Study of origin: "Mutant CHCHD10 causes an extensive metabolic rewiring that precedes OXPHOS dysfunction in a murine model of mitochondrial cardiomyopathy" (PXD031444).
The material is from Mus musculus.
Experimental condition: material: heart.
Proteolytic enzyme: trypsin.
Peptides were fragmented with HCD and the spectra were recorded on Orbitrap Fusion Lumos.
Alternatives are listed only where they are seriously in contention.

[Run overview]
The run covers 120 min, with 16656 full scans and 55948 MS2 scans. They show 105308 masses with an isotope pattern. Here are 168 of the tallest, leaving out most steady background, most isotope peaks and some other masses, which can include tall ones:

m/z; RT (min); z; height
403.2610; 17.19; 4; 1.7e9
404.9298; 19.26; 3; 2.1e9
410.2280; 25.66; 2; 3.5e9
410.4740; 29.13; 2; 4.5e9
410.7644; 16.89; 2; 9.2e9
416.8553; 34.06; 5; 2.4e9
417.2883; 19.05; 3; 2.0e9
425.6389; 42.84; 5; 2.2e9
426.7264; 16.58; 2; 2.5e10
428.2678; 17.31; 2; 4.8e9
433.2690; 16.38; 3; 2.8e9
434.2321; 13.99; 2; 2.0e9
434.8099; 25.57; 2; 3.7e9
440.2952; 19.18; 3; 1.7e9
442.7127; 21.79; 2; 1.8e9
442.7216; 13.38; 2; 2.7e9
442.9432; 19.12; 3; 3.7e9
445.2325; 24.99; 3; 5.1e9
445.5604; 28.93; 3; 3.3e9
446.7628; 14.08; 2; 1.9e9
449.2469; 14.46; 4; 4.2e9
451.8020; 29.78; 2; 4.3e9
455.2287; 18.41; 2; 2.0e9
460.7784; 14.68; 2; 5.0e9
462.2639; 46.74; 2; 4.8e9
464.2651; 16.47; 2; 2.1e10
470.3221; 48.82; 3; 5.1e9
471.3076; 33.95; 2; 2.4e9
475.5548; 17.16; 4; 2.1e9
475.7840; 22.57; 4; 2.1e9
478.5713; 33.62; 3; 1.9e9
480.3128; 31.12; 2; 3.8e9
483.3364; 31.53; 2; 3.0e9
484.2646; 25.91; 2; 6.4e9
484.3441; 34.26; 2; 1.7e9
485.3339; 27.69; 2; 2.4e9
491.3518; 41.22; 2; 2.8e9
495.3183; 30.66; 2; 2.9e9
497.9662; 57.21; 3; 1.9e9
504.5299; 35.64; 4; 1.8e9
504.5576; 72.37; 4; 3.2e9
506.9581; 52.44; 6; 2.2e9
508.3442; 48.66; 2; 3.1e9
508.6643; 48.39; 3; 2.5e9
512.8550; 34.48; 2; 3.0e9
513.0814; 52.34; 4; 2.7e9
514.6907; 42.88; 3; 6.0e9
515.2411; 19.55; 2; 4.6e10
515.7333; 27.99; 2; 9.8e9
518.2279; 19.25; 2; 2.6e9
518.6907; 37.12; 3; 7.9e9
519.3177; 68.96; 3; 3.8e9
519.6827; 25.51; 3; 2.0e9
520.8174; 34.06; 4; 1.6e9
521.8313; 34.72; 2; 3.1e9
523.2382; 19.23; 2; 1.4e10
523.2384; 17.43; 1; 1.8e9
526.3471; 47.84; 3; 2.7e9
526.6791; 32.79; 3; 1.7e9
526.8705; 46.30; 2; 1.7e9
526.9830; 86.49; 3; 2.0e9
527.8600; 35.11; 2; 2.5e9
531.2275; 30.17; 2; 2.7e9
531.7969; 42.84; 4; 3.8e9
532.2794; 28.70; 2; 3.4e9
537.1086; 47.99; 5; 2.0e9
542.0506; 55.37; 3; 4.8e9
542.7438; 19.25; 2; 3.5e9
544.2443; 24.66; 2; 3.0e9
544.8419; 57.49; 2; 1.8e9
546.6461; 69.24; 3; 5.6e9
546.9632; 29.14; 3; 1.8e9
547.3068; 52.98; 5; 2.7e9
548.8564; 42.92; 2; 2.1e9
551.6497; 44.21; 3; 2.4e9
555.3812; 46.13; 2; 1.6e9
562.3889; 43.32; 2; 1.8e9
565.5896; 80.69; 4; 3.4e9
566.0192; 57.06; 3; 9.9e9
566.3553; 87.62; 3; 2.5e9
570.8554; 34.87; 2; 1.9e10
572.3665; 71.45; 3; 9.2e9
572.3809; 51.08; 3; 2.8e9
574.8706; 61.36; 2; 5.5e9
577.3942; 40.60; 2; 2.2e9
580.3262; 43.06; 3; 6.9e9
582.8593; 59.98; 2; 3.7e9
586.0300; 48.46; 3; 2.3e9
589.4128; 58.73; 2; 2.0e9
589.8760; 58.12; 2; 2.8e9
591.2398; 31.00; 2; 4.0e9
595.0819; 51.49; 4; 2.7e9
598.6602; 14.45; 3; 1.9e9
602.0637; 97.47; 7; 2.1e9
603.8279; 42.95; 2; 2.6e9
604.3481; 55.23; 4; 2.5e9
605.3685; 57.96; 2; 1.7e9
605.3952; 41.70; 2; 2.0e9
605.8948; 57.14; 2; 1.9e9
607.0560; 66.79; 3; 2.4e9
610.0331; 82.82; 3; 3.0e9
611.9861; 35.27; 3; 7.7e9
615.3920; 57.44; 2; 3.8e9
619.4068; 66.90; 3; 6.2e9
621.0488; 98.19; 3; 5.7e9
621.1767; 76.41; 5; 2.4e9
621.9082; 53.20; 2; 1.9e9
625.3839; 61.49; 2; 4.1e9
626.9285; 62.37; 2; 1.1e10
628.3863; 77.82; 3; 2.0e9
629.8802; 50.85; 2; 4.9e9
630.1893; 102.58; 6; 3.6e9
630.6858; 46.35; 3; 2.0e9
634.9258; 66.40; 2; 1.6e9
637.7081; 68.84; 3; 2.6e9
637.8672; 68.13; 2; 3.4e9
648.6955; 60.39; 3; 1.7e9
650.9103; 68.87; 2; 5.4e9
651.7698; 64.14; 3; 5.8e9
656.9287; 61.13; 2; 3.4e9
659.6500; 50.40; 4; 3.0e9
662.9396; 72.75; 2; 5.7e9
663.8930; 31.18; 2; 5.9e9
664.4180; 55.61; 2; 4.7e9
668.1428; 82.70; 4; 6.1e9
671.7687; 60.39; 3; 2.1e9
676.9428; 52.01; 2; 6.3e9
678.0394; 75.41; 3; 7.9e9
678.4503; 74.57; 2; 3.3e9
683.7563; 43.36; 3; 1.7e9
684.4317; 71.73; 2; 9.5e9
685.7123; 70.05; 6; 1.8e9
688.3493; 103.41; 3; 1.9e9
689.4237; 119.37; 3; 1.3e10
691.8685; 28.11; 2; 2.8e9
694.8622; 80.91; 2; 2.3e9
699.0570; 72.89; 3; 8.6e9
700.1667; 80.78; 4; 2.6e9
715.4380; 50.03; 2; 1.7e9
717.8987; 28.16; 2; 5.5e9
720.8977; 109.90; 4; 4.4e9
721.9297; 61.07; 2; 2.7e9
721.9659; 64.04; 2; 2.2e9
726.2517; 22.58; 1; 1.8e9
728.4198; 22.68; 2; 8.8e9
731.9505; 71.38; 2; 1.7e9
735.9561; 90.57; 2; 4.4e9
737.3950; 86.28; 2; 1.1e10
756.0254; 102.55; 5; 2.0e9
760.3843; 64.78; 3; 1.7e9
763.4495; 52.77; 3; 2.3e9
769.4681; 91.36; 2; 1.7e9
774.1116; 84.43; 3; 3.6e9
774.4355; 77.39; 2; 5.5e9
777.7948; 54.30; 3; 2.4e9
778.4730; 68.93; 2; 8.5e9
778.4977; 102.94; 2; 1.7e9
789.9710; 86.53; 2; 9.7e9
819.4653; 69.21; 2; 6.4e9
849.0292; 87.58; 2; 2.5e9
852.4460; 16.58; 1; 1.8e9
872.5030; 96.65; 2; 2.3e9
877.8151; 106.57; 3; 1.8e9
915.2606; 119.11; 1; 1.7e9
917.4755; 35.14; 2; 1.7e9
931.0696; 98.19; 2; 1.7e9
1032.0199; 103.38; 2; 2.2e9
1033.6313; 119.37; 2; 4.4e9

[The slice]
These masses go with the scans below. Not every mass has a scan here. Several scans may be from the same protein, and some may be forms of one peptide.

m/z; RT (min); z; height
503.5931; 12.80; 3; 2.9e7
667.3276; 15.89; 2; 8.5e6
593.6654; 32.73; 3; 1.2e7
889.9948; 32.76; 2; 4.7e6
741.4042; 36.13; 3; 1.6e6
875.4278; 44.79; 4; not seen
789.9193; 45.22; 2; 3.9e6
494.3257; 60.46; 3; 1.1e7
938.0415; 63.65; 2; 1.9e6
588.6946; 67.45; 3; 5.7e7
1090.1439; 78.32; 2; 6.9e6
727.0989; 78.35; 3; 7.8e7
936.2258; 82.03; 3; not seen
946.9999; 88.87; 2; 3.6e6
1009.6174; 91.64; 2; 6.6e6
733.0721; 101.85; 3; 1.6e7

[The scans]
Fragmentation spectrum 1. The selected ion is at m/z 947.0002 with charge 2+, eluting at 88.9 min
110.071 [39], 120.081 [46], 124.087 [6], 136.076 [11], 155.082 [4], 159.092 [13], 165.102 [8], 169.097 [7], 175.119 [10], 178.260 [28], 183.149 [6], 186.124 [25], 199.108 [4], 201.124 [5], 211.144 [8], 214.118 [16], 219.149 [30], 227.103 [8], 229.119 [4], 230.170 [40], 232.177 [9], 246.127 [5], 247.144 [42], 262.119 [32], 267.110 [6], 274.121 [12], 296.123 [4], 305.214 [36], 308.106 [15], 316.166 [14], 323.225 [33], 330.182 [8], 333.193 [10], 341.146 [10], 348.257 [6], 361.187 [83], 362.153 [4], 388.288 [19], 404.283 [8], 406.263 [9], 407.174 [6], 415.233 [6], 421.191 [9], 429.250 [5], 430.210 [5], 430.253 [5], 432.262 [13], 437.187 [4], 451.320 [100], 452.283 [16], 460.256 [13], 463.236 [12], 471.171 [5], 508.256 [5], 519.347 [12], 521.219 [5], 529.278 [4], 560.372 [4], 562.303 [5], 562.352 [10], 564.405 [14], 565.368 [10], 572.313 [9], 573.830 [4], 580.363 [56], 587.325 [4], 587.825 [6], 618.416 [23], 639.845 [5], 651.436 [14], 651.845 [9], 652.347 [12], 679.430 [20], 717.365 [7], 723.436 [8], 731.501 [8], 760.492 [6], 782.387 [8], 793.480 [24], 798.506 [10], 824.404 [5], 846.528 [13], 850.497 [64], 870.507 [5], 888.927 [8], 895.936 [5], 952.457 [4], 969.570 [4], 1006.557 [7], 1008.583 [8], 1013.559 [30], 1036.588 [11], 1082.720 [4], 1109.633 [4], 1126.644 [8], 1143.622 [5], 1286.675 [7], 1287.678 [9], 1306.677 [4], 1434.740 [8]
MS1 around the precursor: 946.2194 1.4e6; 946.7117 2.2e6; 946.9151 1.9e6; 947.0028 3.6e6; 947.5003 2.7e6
Matches: {"VFNVFC(cam)LYGNVEK(tmtpro)": "near certain"}
From: Heterogeneous nuclear ribonucleoprotein L (Hnrnpl, Q8R081)
Peak annotations: {"y1 +K(tmtpro)": 451.320, "y2 +E": 580.363, "y3 +V": 679.430, "y4 +N": 793.480, "y5 +G": 850.497, "y6 +Y": 1013.559, "y7 +L": 1126.644, "y8 +C(cam)": 1286.675, "b2 +VF": 247.144, "b3 +N": 361.187, "b4 +V": 460.256, "y2-H2O": 562.352, "a2": 219.149, "a3": 333.193, "a4": 432.262, "int(NV-CO)": 186.124, "int(VE-CO)": 201.124, "int(NV)": 214.118, "int(VE)": 229.119, "int(C(cam)L-CO)": 246.127, "int(FN)": 262.119, "int(C(cam)L)": 274.121, "int(FC(cam))": 308.106, "int(VFC(cam))": 407.174, "int(FC(cam)L)": 421.191, "int(C(cam)LY)": 437.187, "int(FNVF)": 508.256, "int(NVFC(cam))": 521.219, "imm. F": 120.081, "imm. Y": 136.076, "tag ion": 305.214, "y8 M+1": 1287.678}

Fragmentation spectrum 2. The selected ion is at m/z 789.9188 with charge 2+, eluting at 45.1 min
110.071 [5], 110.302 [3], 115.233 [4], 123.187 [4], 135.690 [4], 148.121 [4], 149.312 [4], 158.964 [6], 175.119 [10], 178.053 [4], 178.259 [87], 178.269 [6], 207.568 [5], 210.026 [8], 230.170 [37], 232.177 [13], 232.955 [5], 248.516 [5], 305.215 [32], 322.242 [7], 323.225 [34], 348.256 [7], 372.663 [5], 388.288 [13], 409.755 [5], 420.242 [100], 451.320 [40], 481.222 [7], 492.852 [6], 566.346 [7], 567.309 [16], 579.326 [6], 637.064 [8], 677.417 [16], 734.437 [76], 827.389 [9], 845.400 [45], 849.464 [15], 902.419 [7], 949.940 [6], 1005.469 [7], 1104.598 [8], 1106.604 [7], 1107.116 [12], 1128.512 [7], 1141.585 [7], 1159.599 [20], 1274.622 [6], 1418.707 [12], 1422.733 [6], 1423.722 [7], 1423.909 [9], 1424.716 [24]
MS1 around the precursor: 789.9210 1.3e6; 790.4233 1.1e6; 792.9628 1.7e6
Matches: {"(tmtpro)-N(deam)FYDGPEK(tmtpro)": "near certain"}
From: NADH dehydrogenase [ubiquinone] 1 beta subcomplex subunit 5, mitochondrial (Ndufb5, Q9CQH3)
Peak annotations: {"y1 +K(tmtpro)": 451.320, "y3 +PE": 677.417, "y4 +G": 734.437, "y5 +D": 849.464, "y7 +FY": 1159.599, "b1 +(tmtpro)-N(deam)": 420.242, "b2 +F": 567.309, "b4 +YD": 845.400, "b5 +G": 902.419, "b7 +PE": 1128.512, "y7-H2O": 1141.585, "b4-H2O": 827.389, "tag ion": 305.215}

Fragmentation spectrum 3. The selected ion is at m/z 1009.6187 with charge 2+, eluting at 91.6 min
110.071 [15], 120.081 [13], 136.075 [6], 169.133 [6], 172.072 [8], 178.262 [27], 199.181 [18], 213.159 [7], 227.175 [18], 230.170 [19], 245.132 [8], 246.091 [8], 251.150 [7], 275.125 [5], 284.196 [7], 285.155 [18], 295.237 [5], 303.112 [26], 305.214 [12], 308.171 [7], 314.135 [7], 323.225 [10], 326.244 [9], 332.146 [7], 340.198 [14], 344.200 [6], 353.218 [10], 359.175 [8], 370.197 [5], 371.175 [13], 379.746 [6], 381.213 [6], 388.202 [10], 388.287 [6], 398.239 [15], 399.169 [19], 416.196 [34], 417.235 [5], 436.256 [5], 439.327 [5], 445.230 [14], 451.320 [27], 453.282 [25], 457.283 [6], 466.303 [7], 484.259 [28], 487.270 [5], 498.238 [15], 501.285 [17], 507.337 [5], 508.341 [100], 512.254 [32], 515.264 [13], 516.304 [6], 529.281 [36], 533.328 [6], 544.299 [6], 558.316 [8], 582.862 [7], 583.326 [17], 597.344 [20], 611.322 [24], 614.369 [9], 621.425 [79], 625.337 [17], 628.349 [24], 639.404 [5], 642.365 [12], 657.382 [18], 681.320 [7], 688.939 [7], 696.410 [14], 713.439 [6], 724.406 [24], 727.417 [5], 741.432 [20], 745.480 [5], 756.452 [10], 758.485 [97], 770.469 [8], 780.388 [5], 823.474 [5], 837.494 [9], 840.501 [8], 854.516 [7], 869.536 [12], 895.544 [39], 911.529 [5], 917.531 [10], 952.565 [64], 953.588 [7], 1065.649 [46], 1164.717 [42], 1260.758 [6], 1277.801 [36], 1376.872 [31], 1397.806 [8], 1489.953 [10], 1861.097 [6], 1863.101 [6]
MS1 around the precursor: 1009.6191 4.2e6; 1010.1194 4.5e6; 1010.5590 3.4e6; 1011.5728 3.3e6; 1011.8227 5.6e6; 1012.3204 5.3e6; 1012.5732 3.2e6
Matches: unidentified

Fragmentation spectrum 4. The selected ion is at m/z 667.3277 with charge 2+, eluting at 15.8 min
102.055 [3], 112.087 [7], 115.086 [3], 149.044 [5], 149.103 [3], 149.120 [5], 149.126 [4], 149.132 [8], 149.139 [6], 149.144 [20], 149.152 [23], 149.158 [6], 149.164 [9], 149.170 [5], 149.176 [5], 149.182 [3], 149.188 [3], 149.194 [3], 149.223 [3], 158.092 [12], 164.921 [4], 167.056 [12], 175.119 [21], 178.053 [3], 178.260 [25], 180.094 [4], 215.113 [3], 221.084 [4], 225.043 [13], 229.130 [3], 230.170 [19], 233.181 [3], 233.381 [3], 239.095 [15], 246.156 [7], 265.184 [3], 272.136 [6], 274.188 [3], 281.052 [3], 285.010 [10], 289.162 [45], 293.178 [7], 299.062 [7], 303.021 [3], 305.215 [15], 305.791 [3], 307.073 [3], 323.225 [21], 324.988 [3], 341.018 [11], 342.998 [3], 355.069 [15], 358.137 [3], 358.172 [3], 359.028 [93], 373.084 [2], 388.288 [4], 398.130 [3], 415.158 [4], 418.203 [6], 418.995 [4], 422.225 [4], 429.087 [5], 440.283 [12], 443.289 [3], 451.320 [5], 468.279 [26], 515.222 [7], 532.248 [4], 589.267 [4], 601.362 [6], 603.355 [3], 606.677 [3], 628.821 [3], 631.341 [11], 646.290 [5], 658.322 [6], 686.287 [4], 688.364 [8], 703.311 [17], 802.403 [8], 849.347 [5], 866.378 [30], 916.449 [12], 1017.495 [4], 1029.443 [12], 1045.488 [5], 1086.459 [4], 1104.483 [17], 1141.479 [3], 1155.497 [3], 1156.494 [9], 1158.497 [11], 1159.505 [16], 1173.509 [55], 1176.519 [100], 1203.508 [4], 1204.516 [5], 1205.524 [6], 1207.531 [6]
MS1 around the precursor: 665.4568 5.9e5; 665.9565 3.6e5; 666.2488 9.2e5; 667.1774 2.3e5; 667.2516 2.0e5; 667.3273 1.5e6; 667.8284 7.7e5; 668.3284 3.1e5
Matches: {"(tmtpro)-YYGGGNEGGR": "near certain"}
From: Heterogeneous nuclear ribonucleoprotein L (Hnrnpl, Q8R081)
Peak annotations: {"y1 +R": 175.119, "y3 +GG": 289.162, "y4 +E": 418.203, "y5 +N": 532.248, "y6 +G": 589.267, "y7 +G": 646.290, "y8 +G": 703.311, "y9 +Y": 866.378, "b1 +(tmtpro)-Y": 468.279, "b2 +Y": 631.341, "b3 +G": 688.364, "b5 +GG": 802.403, "b6 +N": 916.449, "b7 +E": 1045.488, "y1-NH3": 158.092, "y2-NH3": 215.113, "y3-NH3": 272.136, "y5-NH3": 515.222, "y8-NH3": 686.287, "y9-NH3": 849.347, "a1": 440.283, "a7": 1017.495, "parent-H2O++": 658.322, "int(GGNE)": 358.137, "imm. E": 102.055, "imm. R-NH3": 112.087, "tag ion": 305.215}

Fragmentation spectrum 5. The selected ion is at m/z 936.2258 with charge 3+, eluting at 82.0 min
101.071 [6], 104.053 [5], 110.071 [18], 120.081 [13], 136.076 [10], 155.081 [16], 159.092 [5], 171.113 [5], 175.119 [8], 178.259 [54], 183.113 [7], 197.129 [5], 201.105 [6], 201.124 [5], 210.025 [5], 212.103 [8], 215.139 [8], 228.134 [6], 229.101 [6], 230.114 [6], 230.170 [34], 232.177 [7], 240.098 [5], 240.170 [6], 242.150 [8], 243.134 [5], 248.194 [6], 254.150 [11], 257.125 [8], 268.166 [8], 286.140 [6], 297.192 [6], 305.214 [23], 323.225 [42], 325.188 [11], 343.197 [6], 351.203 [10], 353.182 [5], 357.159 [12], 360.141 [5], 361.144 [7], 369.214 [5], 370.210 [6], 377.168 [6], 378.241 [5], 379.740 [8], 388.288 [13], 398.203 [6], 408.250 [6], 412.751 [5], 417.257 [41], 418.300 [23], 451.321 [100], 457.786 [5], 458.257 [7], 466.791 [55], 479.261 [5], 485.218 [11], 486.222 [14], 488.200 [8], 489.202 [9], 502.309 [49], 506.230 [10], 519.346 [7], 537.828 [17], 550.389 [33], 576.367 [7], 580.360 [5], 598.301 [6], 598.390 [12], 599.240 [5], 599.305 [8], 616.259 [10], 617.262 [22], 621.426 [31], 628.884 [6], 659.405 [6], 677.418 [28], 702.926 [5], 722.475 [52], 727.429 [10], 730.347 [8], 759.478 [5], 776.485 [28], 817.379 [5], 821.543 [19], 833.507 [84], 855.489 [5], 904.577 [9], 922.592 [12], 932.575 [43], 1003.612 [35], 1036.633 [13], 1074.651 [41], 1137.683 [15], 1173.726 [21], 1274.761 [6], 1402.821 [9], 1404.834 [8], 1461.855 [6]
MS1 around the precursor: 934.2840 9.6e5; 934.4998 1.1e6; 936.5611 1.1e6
Matches: {"(tmtpro)-LTGTVGVAAVTAGPGLTNTVTAVK(tmtpro)": "near certain"}
From: 2-hydroxyacyl-CoA lyase 2 (Ilvbl, Q8BU33)
Peak annotations: {"y1 +K(tmtpro)": 451.321, "y2 +V": 550.389, "y3 +A": 621.426, "y4 +T": 722.475, "y5 +V": 821.543, "y6 +T": 922.592, "y7 +N": 1036.633, "y8 +T": 1137.683, "y11 +PGL": 1404.834, "y11++": 702.926, "y12 +G": 1461.855, "b1 +(tmtpro)-L": 418.300, "b2 +T": 519.346, "b3 +G": 576.367, "b4 +T": 677.418, "b5 +V": 776.485, "b6 +G": 833.507, "b7 +V": 932.575, "b8 +A": 1003.612, "b9 +A": 1074.651, "b10 +V": 1173.726, "b11 +T": 1274.761, "b13 +AG": 1402.821, "y6-H2O": 904.577, "b4-H2O": 659.405, "int(GP)": 155.081, "int(VA)": 171.113, "int(TV-H2O)": 183.113, "int(LT-H2O)": 197.129, "int(TV)": 201.124, "int(GPG)": 212.103, "int(LT)": 215.139, "int(GVA)": 228.134, "int(TAG)": 230.114, "int(VAA)": 242.150, "int(PGL)": 268.166, "int(GPGL)": 325.188, "int(AAVT)": 343.197, "int(PGLT)": 369.214, "tag ion": 305.214}

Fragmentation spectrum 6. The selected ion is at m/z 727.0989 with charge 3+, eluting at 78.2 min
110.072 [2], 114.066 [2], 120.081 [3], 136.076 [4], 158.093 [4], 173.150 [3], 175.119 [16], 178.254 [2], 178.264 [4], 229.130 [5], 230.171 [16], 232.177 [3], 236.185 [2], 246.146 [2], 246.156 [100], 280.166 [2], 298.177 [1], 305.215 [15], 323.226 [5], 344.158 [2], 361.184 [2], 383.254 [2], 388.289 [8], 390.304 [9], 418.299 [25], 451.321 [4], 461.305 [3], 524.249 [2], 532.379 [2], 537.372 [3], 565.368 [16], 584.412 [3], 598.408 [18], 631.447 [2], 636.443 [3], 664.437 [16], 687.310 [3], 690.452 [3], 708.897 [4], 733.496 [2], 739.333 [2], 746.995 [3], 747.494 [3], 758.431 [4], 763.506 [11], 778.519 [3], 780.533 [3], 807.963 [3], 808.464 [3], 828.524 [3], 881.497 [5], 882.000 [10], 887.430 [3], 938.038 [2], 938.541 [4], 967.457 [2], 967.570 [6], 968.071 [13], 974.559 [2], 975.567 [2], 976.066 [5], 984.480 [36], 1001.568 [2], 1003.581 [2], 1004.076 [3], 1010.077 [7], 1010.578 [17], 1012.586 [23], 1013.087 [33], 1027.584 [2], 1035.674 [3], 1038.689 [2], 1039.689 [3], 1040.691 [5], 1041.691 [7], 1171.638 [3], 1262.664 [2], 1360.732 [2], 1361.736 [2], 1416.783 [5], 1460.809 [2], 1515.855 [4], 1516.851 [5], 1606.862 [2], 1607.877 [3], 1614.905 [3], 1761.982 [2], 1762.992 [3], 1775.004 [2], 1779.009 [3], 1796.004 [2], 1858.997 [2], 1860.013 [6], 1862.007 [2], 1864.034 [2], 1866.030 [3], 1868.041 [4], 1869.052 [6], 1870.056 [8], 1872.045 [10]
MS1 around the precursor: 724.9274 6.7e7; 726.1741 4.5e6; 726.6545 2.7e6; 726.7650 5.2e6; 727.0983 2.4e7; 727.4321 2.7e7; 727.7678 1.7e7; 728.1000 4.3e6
Matches: {"(tmtpro)-LFVVK(tmtpro)PSLYYDAR": "near certain"}
From: NADH dehydrogenase [ubiquinone] 1 beta subcomplex subunit 5, mitochondrial (Ndufb5, Q9CQH3)
Peak annotations: {"y1 +R": 175.119, "y2 +A": 246.156, "y3 +D": 361.184, "y4 +Y": 524.249, "y5 +Y": 687.310, "y5++": 344.158, "y7 +SL": 887.430, "y8 +P": 984.480, "y9 +K(tmtpro)": 1416.783, "y9++": 708.897, "y10 +V": 1515.855, "y10++": 758.431, "y11++ +V": 807.963, "y12 +F": 1761.982, "y12++": 881.497, "b1 +(tmtpro)-L": 418.299, "b2 +F": 565.368, "b3 +V": 664.437, "b4 +V": 763.506, "b5++ +K(tmtpro)": 598.408, "b7++ +PS": 690.452, "b8++ +L": 746.995, "b9++ +Y": 828.524, "b11++ +YD": 967.570, "y1-NH3": 158.093, "y2-NH3": 229.130, "y8-NH3": 967.457, "a1": 390.304, "a2": 537.372, "a3": 636.443, "int(PSL-H2O)": 280.166, "int(PSL)": 298.177, "int(VK(tmtpro))": 532.379, "int(VVK(tmtpro))": 631.447, "int(PSLYYD)": 739.333, "int(FVVK(tmtpro))": 778.519, "imm. F": 120.081, "imm. Y": 136.076, "tag ion": 305.215, "b8++ M+1": 747.494, "y11++ M+1": 808.464, "y12++ M+1": 882.000, "y10 M+1": 1516.851, "y12 M+1": 1762.992}

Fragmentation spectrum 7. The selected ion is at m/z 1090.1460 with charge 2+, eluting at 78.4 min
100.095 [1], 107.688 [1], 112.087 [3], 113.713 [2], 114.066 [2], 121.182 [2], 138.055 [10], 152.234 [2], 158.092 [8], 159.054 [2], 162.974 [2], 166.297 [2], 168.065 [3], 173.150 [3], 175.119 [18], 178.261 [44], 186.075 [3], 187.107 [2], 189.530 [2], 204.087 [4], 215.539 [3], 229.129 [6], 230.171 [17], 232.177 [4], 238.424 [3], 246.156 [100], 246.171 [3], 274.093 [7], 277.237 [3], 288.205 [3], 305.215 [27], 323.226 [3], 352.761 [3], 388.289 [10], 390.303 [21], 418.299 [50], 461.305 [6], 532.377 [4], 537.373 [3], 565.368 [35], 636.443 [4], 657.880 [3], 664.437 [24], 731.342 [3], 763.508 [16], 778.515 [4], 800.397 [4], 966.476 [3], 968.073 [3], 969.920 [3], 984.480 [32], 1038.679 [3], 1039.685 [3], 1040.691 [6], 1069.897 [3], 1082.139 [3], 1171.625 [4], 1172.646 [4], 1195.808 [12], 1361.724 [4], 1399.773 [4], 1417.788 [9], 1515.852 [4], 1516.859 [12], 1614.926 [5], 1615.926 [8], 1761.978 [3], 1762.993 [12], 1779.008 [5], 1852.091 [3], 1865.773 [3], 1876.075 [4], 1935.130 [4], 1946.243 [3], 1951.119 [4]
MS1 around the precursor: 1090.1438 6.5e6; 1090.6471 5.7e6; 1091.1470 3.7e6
The same neutral mass as scan 6, in a different charge state and at about the same time. Recurring here: scan 6's b2, b3, b4, y1, y2, y8, y10 and y12.
Matches: {"(tmtpro)-LFVVK(tmtpro)PSLYYDAR": "near certain"}
From: NADH dehydrogenase [ubiquinone] 1 beta subcomplex subunit 5, mitochondrial (Ndufb5, Q9CQH3)
Peak annotations: {"y1 +R": 175.119, "y2 +A": 246.156, "y6": 800.397, "y8 +PS": 984.480, "y10 +VK(tmtpro)": 1515.852, "y11 +V": 1614.926, "y12 +F": 1761.978, "b1 +(tmtpro)-L": 418.299, "b2 +F": 565.368, "b3 +V": 664.437, "b4 +V": 763.508, "b5 +K(tmtpro)": 1195.808, "y1-NH3": 158.092, "y2-NH3": 229.129, "y8-H2O": 966.476, "a1": 390.303, "a2": 537.373, "a3": 636.443, "int(VK(tmtpro))": 532.377, "int(FVVK(tmtpro))": 778.515, "imm. R-NH3": 112.087, "tag ion": 305.215, "y11 M+1": 1615.926}

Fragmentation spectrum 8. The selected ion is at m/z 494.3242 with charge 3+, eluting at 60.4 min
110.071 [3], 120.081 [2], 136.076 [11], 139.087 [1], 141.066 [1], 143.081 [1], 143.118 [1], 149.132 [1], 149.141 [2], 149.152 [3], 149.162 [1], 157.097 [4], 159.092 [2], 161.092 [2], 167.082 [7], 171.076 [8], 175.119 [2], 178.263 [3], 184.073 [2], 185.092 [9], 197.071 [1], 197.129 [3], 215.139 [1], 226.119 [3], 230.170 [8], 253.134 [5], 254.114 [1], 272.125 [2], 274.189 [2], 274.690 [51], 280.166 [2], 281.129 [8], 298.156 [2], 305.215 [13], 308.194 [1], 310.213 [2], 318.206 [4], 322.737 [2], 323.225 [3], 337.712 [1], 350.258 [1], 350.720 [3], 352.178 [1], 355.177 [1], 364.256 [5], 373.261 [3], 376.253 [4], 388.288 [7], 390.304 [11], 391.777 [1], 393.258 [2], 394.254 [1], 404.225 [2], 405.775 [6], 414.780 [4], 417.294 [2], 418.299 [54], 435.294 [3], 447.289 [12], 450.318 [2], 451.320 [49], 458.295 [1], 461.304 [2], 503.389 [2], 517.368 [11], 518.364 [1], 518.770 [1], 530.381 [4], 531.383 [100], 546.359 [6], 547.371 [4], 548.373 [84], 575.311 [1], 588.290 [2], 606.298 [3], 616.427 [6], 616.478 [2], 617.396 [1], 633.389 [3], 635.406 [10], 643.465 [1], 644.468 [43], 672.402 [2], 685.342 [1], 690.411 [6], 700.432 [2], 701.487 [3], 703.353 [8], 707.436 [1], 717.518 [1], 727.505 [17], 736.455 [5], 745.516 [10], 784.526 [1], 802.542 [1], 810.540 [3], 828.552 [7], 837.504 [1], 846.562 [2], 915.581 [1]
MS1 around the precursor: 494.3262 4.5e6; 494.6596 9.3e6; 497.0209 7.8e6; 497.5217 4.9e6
Matches: {"(tmtpro)-LLLTTSPK(tmtpro)": "toss-up", "(tmtpro)-LLLTTPSK(tmtpro)": "long shot"}
The order of two neighbouring residues is in doubt.
Peak annotations for the leading candidate: {"y1 +K(tmtpro)": 451.320, "y2 +P": 548.373, "y2++": 274.690, "y3 +S": 635.406, "y3++": 318.206, "y4 +T": 736.455, "y5 +T": 837.504, "b1 +(tmtpro)-L": 418.299, "b2 +L": 531.383, "b3 +L": 644.468, "b4 +T": 745.516, "b5 +T": 846.562, "y3-H2O": 617.396, "b4-H2O": 727.505, "b5-H2O": 828.552, "b6-H2O": 915.581, "a1": 390.304, "a2": 503.389, "a3": 616.478, "a4": 717.518, "int(SP-CO)": 157.097, "int(SP-H2O)": 167.082, "int(SP)": 185.092, "int(LT-H2O)": 197.129, "int(LT)": 215.139, "tag ion": 305.215}

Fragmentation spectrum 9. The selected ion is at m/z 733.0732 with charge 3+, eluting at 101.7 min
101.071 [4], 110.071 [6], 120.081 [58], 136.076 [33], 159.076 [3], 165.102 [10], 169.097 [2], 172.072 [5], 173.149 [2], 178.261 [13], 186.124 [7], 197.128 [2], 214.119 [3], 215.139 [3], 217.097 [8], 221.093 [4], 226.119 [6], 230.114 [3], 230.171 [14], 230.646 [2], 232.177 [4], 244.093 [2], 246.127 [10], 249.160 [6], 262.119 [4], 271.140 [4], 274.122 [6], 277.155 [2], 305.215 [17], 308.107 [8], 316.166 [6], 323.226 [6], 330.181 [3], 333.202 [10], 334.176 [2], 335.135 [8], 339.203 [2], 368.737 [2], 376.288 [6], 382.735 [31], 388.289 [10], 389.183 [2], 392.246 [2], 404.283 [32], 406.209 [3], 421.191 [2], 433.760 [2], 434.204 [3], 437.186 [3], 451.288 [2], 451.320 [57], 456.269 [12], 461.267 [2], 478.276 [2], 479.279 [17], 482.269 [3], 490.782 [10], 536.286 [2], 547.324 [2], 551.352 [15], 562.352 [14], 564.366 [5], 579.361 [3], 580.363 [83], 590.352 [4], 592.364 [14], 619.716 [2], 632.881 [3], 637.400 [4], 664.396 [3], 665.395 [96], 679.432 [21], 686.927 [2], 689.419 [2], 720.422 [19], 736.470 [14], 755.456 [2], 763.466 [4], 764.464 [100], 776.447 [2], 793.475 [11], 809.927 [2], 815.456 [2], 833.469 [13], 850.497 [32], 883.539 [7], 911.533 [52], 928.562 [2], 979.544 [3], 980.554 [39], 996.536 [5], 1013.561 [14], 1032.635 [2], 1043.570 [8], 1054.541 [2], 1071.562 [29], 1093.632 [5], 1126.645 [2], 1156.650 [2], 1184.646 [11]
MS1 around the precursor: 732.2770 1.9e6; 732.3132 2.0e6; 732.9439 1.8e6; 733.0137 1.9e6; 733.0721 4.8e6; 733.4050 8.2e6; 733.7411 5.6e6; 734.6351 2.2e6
Against scan 1, this peptide measures about 304.21 Da heavier. Recurring here: scan 1's y1, y2, y3, y4, y5, y6 and y7. Moved by the same mass: scan 1's b2 to 551.352, b3 to 665.395, b4 to 764.464.
Matches: {"(tmtpro)-VFNVFC(cam)LYGNVEK(tmtpro)": "near certain"}
From: Heterogeneous nuclear ribonucleoprotein L (Hnrnpl, Q8R081)
Peak annotations: {"y1 +K(tmtpro)": 451.320, "y2 +E": 580.363, "y3 +V": 679.432, "y4 +N": 793.475, "y5 +G": 850.497, "y6 +Y": 1013.561, "y7 +L": 1126.645, "b1 +(tmtpro)-V": 404.283, "b2 +F": 551.352, "b3 +N": 665.395, "b4 +V": 764.464, "b5 +F": 911.533, "b6 +C(cam)": 1071.562, "b7 +L": 1184.646, "y2-H2O": 562.352, "y4-NH3": 776.447, "y5-NH3": 833.469, "y6-NH3": 996.536, "b6-NH3": 1054.541, "a1": 376.288, "a3": 637.400, "a4": 736.470, "a5": 883.539, "a6": 1043.570, "a7": 1156.650, "int(GN)": 172.072, "int(NV-CO)": 186.124, "int(NV)": 214.119, "int(YG)": 221.093, "int(C(cam)L-CO)": 246.127, "int(LY-CO)": 249.160, "int(FN)": 262.119, "int(GNV)": 271.140, "int(C(cam)L)": 274.122, "int(LY)": 277.155, "int(FC(cam))": 308.107, "int(LYG)": 334.176, "int(YGN)": 335.135, "int(FC(cam)L)": 421.191, "int(YGNV)": 434.204, "int(C(cam)LY)": 437.186, "imm. F": 120.081, "imm. Y": 136.076, "tag ion": 305.215}

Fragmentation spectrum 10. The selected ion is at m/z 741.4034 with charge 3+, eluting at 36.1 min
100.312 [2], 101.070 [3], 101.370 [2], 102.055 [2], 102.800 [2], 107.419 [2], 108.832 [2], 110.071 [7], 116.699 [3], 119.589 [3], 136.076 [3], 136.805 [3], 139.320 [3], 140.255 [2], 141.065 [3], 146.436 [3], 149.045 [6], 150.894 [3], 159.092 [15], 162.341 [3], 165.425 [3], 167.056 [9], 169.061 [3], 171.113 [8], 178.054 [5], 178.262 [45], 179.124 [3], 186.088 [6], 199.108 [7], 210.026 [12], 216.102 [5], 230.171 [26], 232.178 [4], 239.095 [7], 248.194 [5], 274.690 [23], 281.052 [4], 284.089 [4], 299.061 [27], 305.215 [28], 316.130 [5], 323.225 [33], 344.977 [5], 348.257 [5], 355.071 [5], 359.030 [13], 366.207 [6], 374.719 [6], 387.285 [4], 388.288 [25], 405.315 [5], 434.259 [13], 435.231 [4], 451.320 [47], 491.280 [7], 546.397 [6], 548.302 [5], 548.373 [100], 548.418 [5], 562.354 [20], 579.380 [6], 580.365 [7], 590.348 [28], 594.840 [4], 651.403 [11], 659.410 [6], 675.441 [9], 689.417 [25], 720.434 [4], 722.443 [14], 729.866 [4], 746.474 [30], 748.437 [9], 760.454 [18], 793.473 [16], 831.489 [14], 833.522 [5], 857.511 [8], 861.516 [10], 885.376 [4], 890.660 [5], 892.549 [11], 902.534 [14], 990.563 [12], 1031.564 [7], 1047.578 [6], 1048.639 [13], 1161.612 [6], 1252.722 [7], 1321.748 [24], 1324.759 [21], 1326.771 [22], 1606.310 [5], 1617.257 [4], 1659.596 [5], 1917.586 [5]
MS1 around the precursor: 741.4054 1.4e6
Matches: {"WEK(tmtpro)LEGQGDEPTPK(tmtpro)": "near certain"}
From: Protein SGT1 homolog (Sugt1, Q9CX34)
Peak annotations: {"y1 +K(tmtpro)": 451.320, "y2 +P": 548.373, "y2++": 274.690, "y4 +PT": 746.474, "b2 +WE": 316.130, "b3 +K(tmtpro)": 748.437, "b3++": 374.719, "b4 +L": 861.516, "b5 +E": 990.563, "b6 +G": 1047.578, "y5-H2O": 857.511, "b3-NH3++": 366.207, "b10-H2O++": 729.866, "a3": 720.434, "a4": 833.522, "int(EK(tmtpro)L)": 675.441, "imm. Q": 101.070, "imm. E": 102.055, "imm. W": 159.092, "tag ion": 305.215}

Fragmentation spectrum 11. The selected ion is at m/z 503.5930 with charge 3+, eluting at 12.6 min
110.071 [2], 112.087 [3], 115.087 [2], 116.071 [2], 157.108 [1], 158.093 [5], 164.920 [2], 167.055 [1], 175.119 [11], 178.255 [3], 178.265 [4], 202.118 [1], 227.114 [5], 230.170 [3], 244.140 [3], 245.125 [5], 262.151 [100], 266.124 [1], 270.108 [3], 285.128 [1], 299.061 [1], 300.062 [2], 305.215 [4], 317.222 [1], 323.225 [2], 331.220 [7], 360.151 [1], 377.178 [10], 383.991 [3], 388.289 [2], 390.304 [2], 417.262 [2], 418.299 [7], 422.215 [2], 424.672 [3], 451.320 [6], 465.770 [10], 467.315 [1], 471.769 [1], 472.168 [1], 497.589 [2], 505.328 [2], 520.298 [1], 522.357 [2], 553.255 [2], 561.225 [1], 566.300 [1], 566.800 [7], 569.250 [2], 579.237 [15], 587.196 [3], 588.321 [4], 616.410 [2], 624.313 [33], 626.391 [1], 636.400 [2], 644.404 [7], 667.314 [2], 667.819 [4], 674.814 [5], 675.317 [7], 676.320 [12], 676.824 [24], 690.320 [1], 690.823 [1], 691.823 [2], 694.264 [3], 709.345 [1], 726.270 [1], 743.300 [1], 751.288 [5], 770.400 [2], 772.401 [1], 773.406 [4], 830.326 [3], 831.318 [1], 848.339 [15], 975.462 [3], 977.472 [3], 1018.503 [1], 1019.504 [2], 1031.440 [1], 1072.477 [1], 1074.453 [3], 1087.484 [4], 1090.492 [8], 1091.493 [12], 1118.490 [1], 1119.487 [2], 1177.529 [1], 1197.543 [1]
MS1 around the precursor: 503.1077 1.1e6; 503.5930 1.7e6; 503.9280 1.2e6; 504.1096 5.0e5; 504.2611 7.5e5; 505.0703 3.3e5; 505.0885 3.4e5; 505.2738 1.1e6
Matches: {"(tmtpro)-ISRPGDSDDSR": "near certain"}
From: Heterogeneous nuclear ribonucleoprotein L (Hnrnpl, Q8R081)
Peak annotations: {"y1 +R": 175.119, "y2 +S": 262.151, "y3 +D": 377.178, "y5 +SD": 579.237, "y6 +D": 694.264, "y7 +G": 751.288, "y8 +P": 848.339, "y8++": 424.672, "b1 +(tmtpro)-I": 418.299, "b2 +S": 505.328, "b3++ +R": 331.220, "b6++ +PGD": 465.770, "b8++ +SD": 566.800, "b9++ +D": 624.313, "y1-H2O": 157.108, "y1-NH3": 158.093, "y2-H2O": 244.140, "y2-NH3": 245.125, "y3-NH3": 360.151, "y5-H2O": 561.225, "y8-H2O": 830.326, "y8-NH3": 831.318, "y10-NH3": 1074.453, "b3-NH3": 644.404, "a1": 390.304, "parent-H2O+++": 497.589, "int(PGD)": 270.108, "int(PGDSD)": 472.168, "int(PGDSDD)": 587.196, "imm. R-NH3": 112.087, "tag ion": 305.215}

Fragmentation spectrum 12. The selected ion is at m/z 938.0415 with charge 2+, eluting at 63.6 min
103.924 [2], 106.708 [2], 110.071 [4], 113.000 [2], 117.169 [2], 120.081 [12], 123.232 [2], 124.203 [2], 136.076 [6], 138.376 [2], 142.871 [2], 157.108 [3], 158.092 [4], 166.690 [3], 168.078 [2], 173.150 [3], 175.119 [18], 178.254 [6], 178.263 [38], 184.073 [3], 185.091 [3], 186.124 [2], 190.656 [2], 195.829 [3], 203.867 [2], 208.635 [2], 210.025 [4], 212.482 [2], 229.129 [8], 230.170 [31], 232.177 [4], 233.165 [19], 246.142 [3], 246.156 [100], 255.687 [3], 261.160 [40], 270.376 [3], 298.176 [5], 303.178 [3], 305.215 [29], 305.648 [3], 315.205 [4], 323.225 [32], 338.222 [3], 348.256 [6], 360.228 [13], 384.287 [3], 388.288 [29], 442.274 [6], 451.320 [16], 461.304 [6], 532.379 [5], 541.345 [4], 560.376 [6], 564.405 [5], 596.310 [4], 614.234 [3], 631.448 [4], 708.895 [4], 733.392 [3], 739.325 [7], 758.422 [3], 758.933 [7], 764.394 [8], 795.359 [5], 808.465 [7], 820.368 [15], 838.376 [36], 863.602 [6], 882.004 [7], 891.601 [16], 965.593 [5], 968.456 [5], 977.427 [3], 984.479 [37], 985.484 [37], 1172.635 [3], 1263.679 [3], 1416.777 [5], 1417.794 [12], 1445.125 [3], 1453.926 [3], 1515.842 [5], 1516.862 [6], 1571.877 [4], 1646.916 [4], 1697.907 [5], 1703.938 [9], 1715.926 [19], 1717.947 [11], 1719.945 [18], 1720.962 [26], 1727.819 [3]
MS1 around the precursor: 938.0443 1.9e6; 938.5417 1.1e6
Compared with scan 6, this peptide measures about 304.21 Da lighter. Shared peaks include that scan's y1, y2, y8, y9, y9++, y10 and y10++. Shifted by that mass: scan 6's b2 to 261.160, b3 to 360.228.
Matches: {"LFVVK(tmtpro)PSLYYDAR": "near certain"}
From: NADH dehydrogenase [ubiquinone] 1 beta subcomplex subunit 5, mitochondrial (Ndufb5, Q9CQH3)
Peak annotations: {"y1 +R": 175.119, "y2 +A": 246.156, "y8": 984.479, "y9 +K(tmtpro)": 1416.777, "y9++": 708.895, "y10 +V": 1515.842, "y10++": 758.422, "b2 +LF": 261.160, "b3 +V": 360.228, "b5 +VK(tmtpro)": 891.601, "y1-H2O": 157.108, "y1-NH3": 158.092, "y2-NH3": 229.129, "a2": 233.165, "a5": 863.602, "int(PSL)": 298.176, "int(VVK(tmtpro))": 631.448, "int(PSLYYD)": 739.325, "imm. F": 120.081, "imm. Y": 136.076, "tag ion": 305.215, "y8 M+1": 985.484}

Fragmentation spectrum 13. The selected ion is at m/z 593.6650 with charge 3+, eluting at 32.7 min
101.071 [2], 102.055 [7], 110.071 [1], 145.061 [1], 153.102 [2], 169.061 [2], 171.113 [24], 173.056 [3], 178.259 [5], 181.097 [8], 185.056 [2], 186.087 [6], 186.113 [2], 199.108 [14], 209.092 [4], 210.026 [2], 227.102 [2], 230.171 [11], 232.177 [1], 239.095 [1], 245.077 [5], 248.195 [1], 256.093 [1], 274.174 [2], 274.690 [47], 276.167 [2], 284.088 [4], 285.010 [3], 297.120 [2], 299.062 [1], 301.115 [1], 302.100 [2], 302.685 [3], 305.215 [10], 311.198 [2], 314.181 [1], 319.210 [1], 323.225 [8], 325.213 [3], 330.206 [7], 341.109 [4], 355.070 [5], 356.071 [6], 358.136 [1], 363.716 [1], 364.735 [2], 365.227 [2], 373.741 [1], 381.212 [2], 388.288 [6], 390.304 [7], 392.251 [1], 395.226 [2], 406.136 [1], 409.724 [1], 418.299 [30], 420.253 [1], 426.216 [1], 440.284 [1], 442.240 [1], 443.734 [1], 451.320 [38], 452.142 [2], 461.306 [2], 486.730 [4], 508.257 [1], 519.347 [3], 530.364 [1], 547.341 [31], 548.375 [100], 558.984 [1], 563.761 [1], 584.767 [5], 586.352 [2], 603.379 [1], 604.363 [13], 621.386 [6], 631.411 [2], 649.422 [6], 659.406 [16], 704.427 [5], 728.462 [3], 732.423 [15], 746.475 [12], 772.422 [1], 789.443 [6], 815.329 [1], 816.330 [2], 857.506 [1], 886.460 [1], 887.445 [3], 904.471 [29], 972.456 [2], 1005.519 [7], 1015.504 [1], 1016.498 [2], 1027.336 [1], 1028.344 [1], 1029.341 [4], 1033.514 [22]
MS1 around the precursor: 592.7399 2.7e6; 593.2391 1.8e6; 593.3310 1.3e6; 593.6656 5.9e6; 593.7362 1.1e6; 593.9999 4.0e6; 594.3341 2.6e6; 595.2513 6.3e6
Relative to scan 10, the neutral mass is about 443.22 Da lighter. Recurring here: scan 10's y1, y2, y2++ and y4. Shifted by that mass: scan 10's b4 to 418.299 (b1 here), b5 to 547.341 (b2 here), b6 to 604.363 (b3 here).
Matches: {"(tmtpro)-LEGQGDEPTPK(tmtpro)": "near certain"}
From: Protein SGT1 homolog (Sugt1, Q9CX34)
Peak annotations: {"y1 +K(tmtpro)": 451.320, "y2 +P": 548.375, "y2++": 274.690, "y3 +T": 649.422, "y3++": 325.213, "y4 +P": 746.475, "y4++": 373.741, "b1 +(tmtpro)-L": 418.299, "b2 +E": 547.341, "b3 +G": 604.363, "b4 +Q": 732.423, "b5 +G": 789.443, "b6 +D": 904.471, "b7 +E": 1033.514, "y2-H2O": 530.364, "y3-H2O": 631.411, "y4-H2O": 728.462, "y4-H2O++": 364.735, "y4-NH3++": 365.227, "y5-H2O": 857.506, "b3-H2O": 586.352, "b5-NH3": 772.422, "b6-H2O": 886.460, "b6-NH3": 887.445, "b7-H2O": 1015.504, "a1": 390.304, "a2": 519.347, "a4": 704.427, "a7": 1005.519, "int(GD-CO)": 145.061, "int(PT-CO)": 171.113, "int(GD)": 173.056, "int(PT-H2O)": 181.097, "int(GQ)": 186.087, "int(PT)": 199.108, "int(EP-H2O)": 209.092, "int(EP)": 227.102, "int(DE)": 245.077, "int(GDE-H2O)": 284.088, "int(QGD)": 301.115, "int(GDE)": 302.100, "int(GQGD)": 358.136, "imm. Q": 101.071, "imm. E": 102.055, "tag ion": 305.215}

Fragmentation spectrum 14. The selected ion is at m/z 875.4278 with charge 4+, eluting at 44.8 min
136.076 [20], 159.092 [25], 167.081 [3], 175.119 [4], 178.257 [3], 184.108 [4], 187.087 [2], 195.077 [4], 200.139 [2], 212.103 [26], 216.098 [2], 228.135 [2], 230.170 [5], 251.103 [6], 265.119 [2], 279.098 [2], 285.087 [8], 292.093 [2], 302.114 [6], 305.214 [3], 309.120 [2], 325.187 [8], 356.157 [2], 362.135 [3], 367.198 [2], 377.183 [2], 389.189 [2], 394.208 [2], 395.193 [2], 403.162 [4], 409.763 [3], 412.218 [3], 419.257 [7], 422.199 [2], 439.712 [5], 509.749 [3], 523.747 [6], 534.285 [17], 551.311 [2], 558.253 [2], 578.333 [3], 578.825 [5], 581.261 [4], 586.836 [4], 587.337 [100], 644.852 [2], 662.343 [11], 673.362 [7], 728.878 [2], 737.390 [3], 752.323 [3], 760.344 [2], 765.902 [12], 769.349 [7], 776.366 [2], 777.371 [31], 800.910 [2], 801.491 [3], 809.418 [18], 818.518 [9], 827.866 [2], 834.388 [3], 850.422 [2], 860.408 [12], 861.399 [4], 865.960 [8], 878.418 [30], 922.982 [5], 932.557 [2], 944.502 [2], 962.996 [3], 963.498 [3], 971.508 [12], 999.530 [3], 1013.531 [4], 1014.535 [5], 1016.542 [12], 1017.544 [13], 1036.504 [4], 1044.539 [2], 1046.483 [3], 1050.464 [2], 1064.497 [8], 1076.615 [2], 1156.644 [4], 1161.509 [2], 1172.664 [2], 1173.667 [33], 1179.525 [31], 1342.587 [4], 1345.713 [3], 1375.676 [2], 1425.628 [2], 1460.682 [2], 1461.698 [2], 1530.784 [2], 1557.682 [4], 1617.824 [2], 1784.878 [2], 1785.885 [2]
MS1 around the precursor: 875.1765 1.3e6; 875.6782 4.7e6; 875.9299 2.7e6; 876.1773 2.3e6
Matches: {"(tmtpro)-NDQDTWDYTNPNLSGQGDPGSNPNK(tmtpro)R": "near certain"}
From: Heterogeneous nuclear ribonucleoprotein L (Hnrnpl, Q8R081)
Peak annotations: {"y1 +R": 175.119, "y4 +PNK(tmtpro)": 818.518, "y4++": 409.763, "y5 +N": 932.557, "y7 +GS": 1076.615, "y8 +P": 1173.667, "y8++": 587.337, "y9++ +D": 644.852, "y10 +G": 1345.713, "y10++": 673.362, "y11++ +Q": 737.390, "y12 +G": 1530.784, "y12++": 765.902, "y13 +S": 1617.824, "y13++": 809.418, "y14++ +L": 865.960, "y15++ +N": 922.982, "y16++ +P": 971.508, "b1 +(tmtpro)-N": 419.257, "b2 +D": 534.285, "b3 +Q": 662.343, "b4 +D": 777.371, "b5 +T": 878.418, "b6 +W": 1064.497, "b7 +D": 1179.525, "b8 +Y": 1342.587, "b10 +TN": 1557.682, "y4-NH3": 801.491, "y8-NH3": 1156.644, "y8-H2O++": 578.333, "y8-NH3++": 578.825, "y11-NH3++": 728.878, "y13-NH3++": 800.910, "y16-NH3++": 962.996, "b4-NH3": 760.344, "b5-H2O": 860.408, "b5-NH3": 861.399, "b6-H2O": 1046.483, "b7-H2O": 1161.509, "b9-H2O": 1425.628, "a5": 850.422, "a6": 1036.504, "int(NP-CO)": 184.108, "int(NL-CO)": 200.139, "int(NP)": 212.103, "int(TN)": 216.098, "int(NL)": 228.135, "int(DY-CO)": 251.103, "int(YT)": 265.119, "int(DY)": 279.098, "int(WD)": 302.114, "int(PNL)": 325.187, "int(PGSN)": 356.157, "int(DTW)": 403.162, "int(PNLS)": 412.218, "imm. Y": 136.076, "imm. W": 159.092, "tag ion": 305.214, "y16-NH3++ M+1": 963.498}

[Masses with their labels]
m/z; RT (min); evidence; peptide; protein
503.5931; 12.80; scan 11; (tmtpro)-ISRPGDSDDSR; Hnrnpl
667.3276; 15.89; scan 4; (tmtpro)-YYGGGNEGGR; Hnrnpl
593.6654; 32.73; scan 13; (tmtpro)-LEGQGDEPTPK(tmtpro); Sugt1
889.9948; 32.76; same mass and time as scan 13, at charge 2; (tmtpro)-LEGQGDEPTPK(tmtpro); Sugt1
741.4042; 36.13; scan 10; WEK(tmtpro)LEGQGDEPTPK(tmtpro); Sugt1
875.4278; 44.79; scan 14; (tmtpro)-NDQDTWDYTNPNLSGQGDPGSNPNK(tmtpro)R; Hnrnpl
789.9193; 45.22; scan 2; (tmtpro)-N(deam)FYDGPEK(tmtpro); Ndufb5
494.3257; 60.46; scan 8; (tmtpro)-LLLTTSPK(tmtpro) (uncertain); -
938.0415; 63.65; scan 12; LFVVK(tmtpro)PSLYYDAR; Ndufb5
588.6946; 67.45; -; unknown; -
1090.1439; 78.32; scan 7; (tmtpro)-LFVVK(tmtpro)PSLYYDAR; Ndufb5
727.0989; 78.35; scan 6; (tmtpro)-LFVVK(tmtpro)PSLYYDAR; Ndufb5
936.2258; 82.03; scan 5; (tmtpro)-LTGTVGVAAVTAGPGLTNTVTAVK(tmtpro); Ilvbl
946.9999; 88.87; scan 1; VFNVFC(cam)LYGNVEK(tmtpro); Hnrnpl
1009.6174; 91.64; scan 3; unknown; -
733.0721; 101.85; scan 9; (tmtpro)-VFNVFC(cam)LYGNVEK(tmtpro); Hnrnpl

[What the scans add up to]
- Scans 1, 4, 9, 11 and 14: 4 peptides of Heterogeneous nuclear ribonucleoprotein L (Hnrnpl, Q8R081). These scans cover residues 47-56, 176-186, 275-300 and 396-408 of its 586 residues.
- Scans 2, 6, 7 and 12: 2 peptides of NADH dehydrogenase [ubiquinone] 1 beta subcomplex subunit 5, mitochondrial (Ndufb5, Q9CQH3). These scans cover residues 54-66 and 124-131 of its 189 residues.
- Scans 10 and 13: 2 peptides of Protein SGT1 homolog (Sugt1, Q9CX34). These scans cover residues 225-238 of its 336 residues.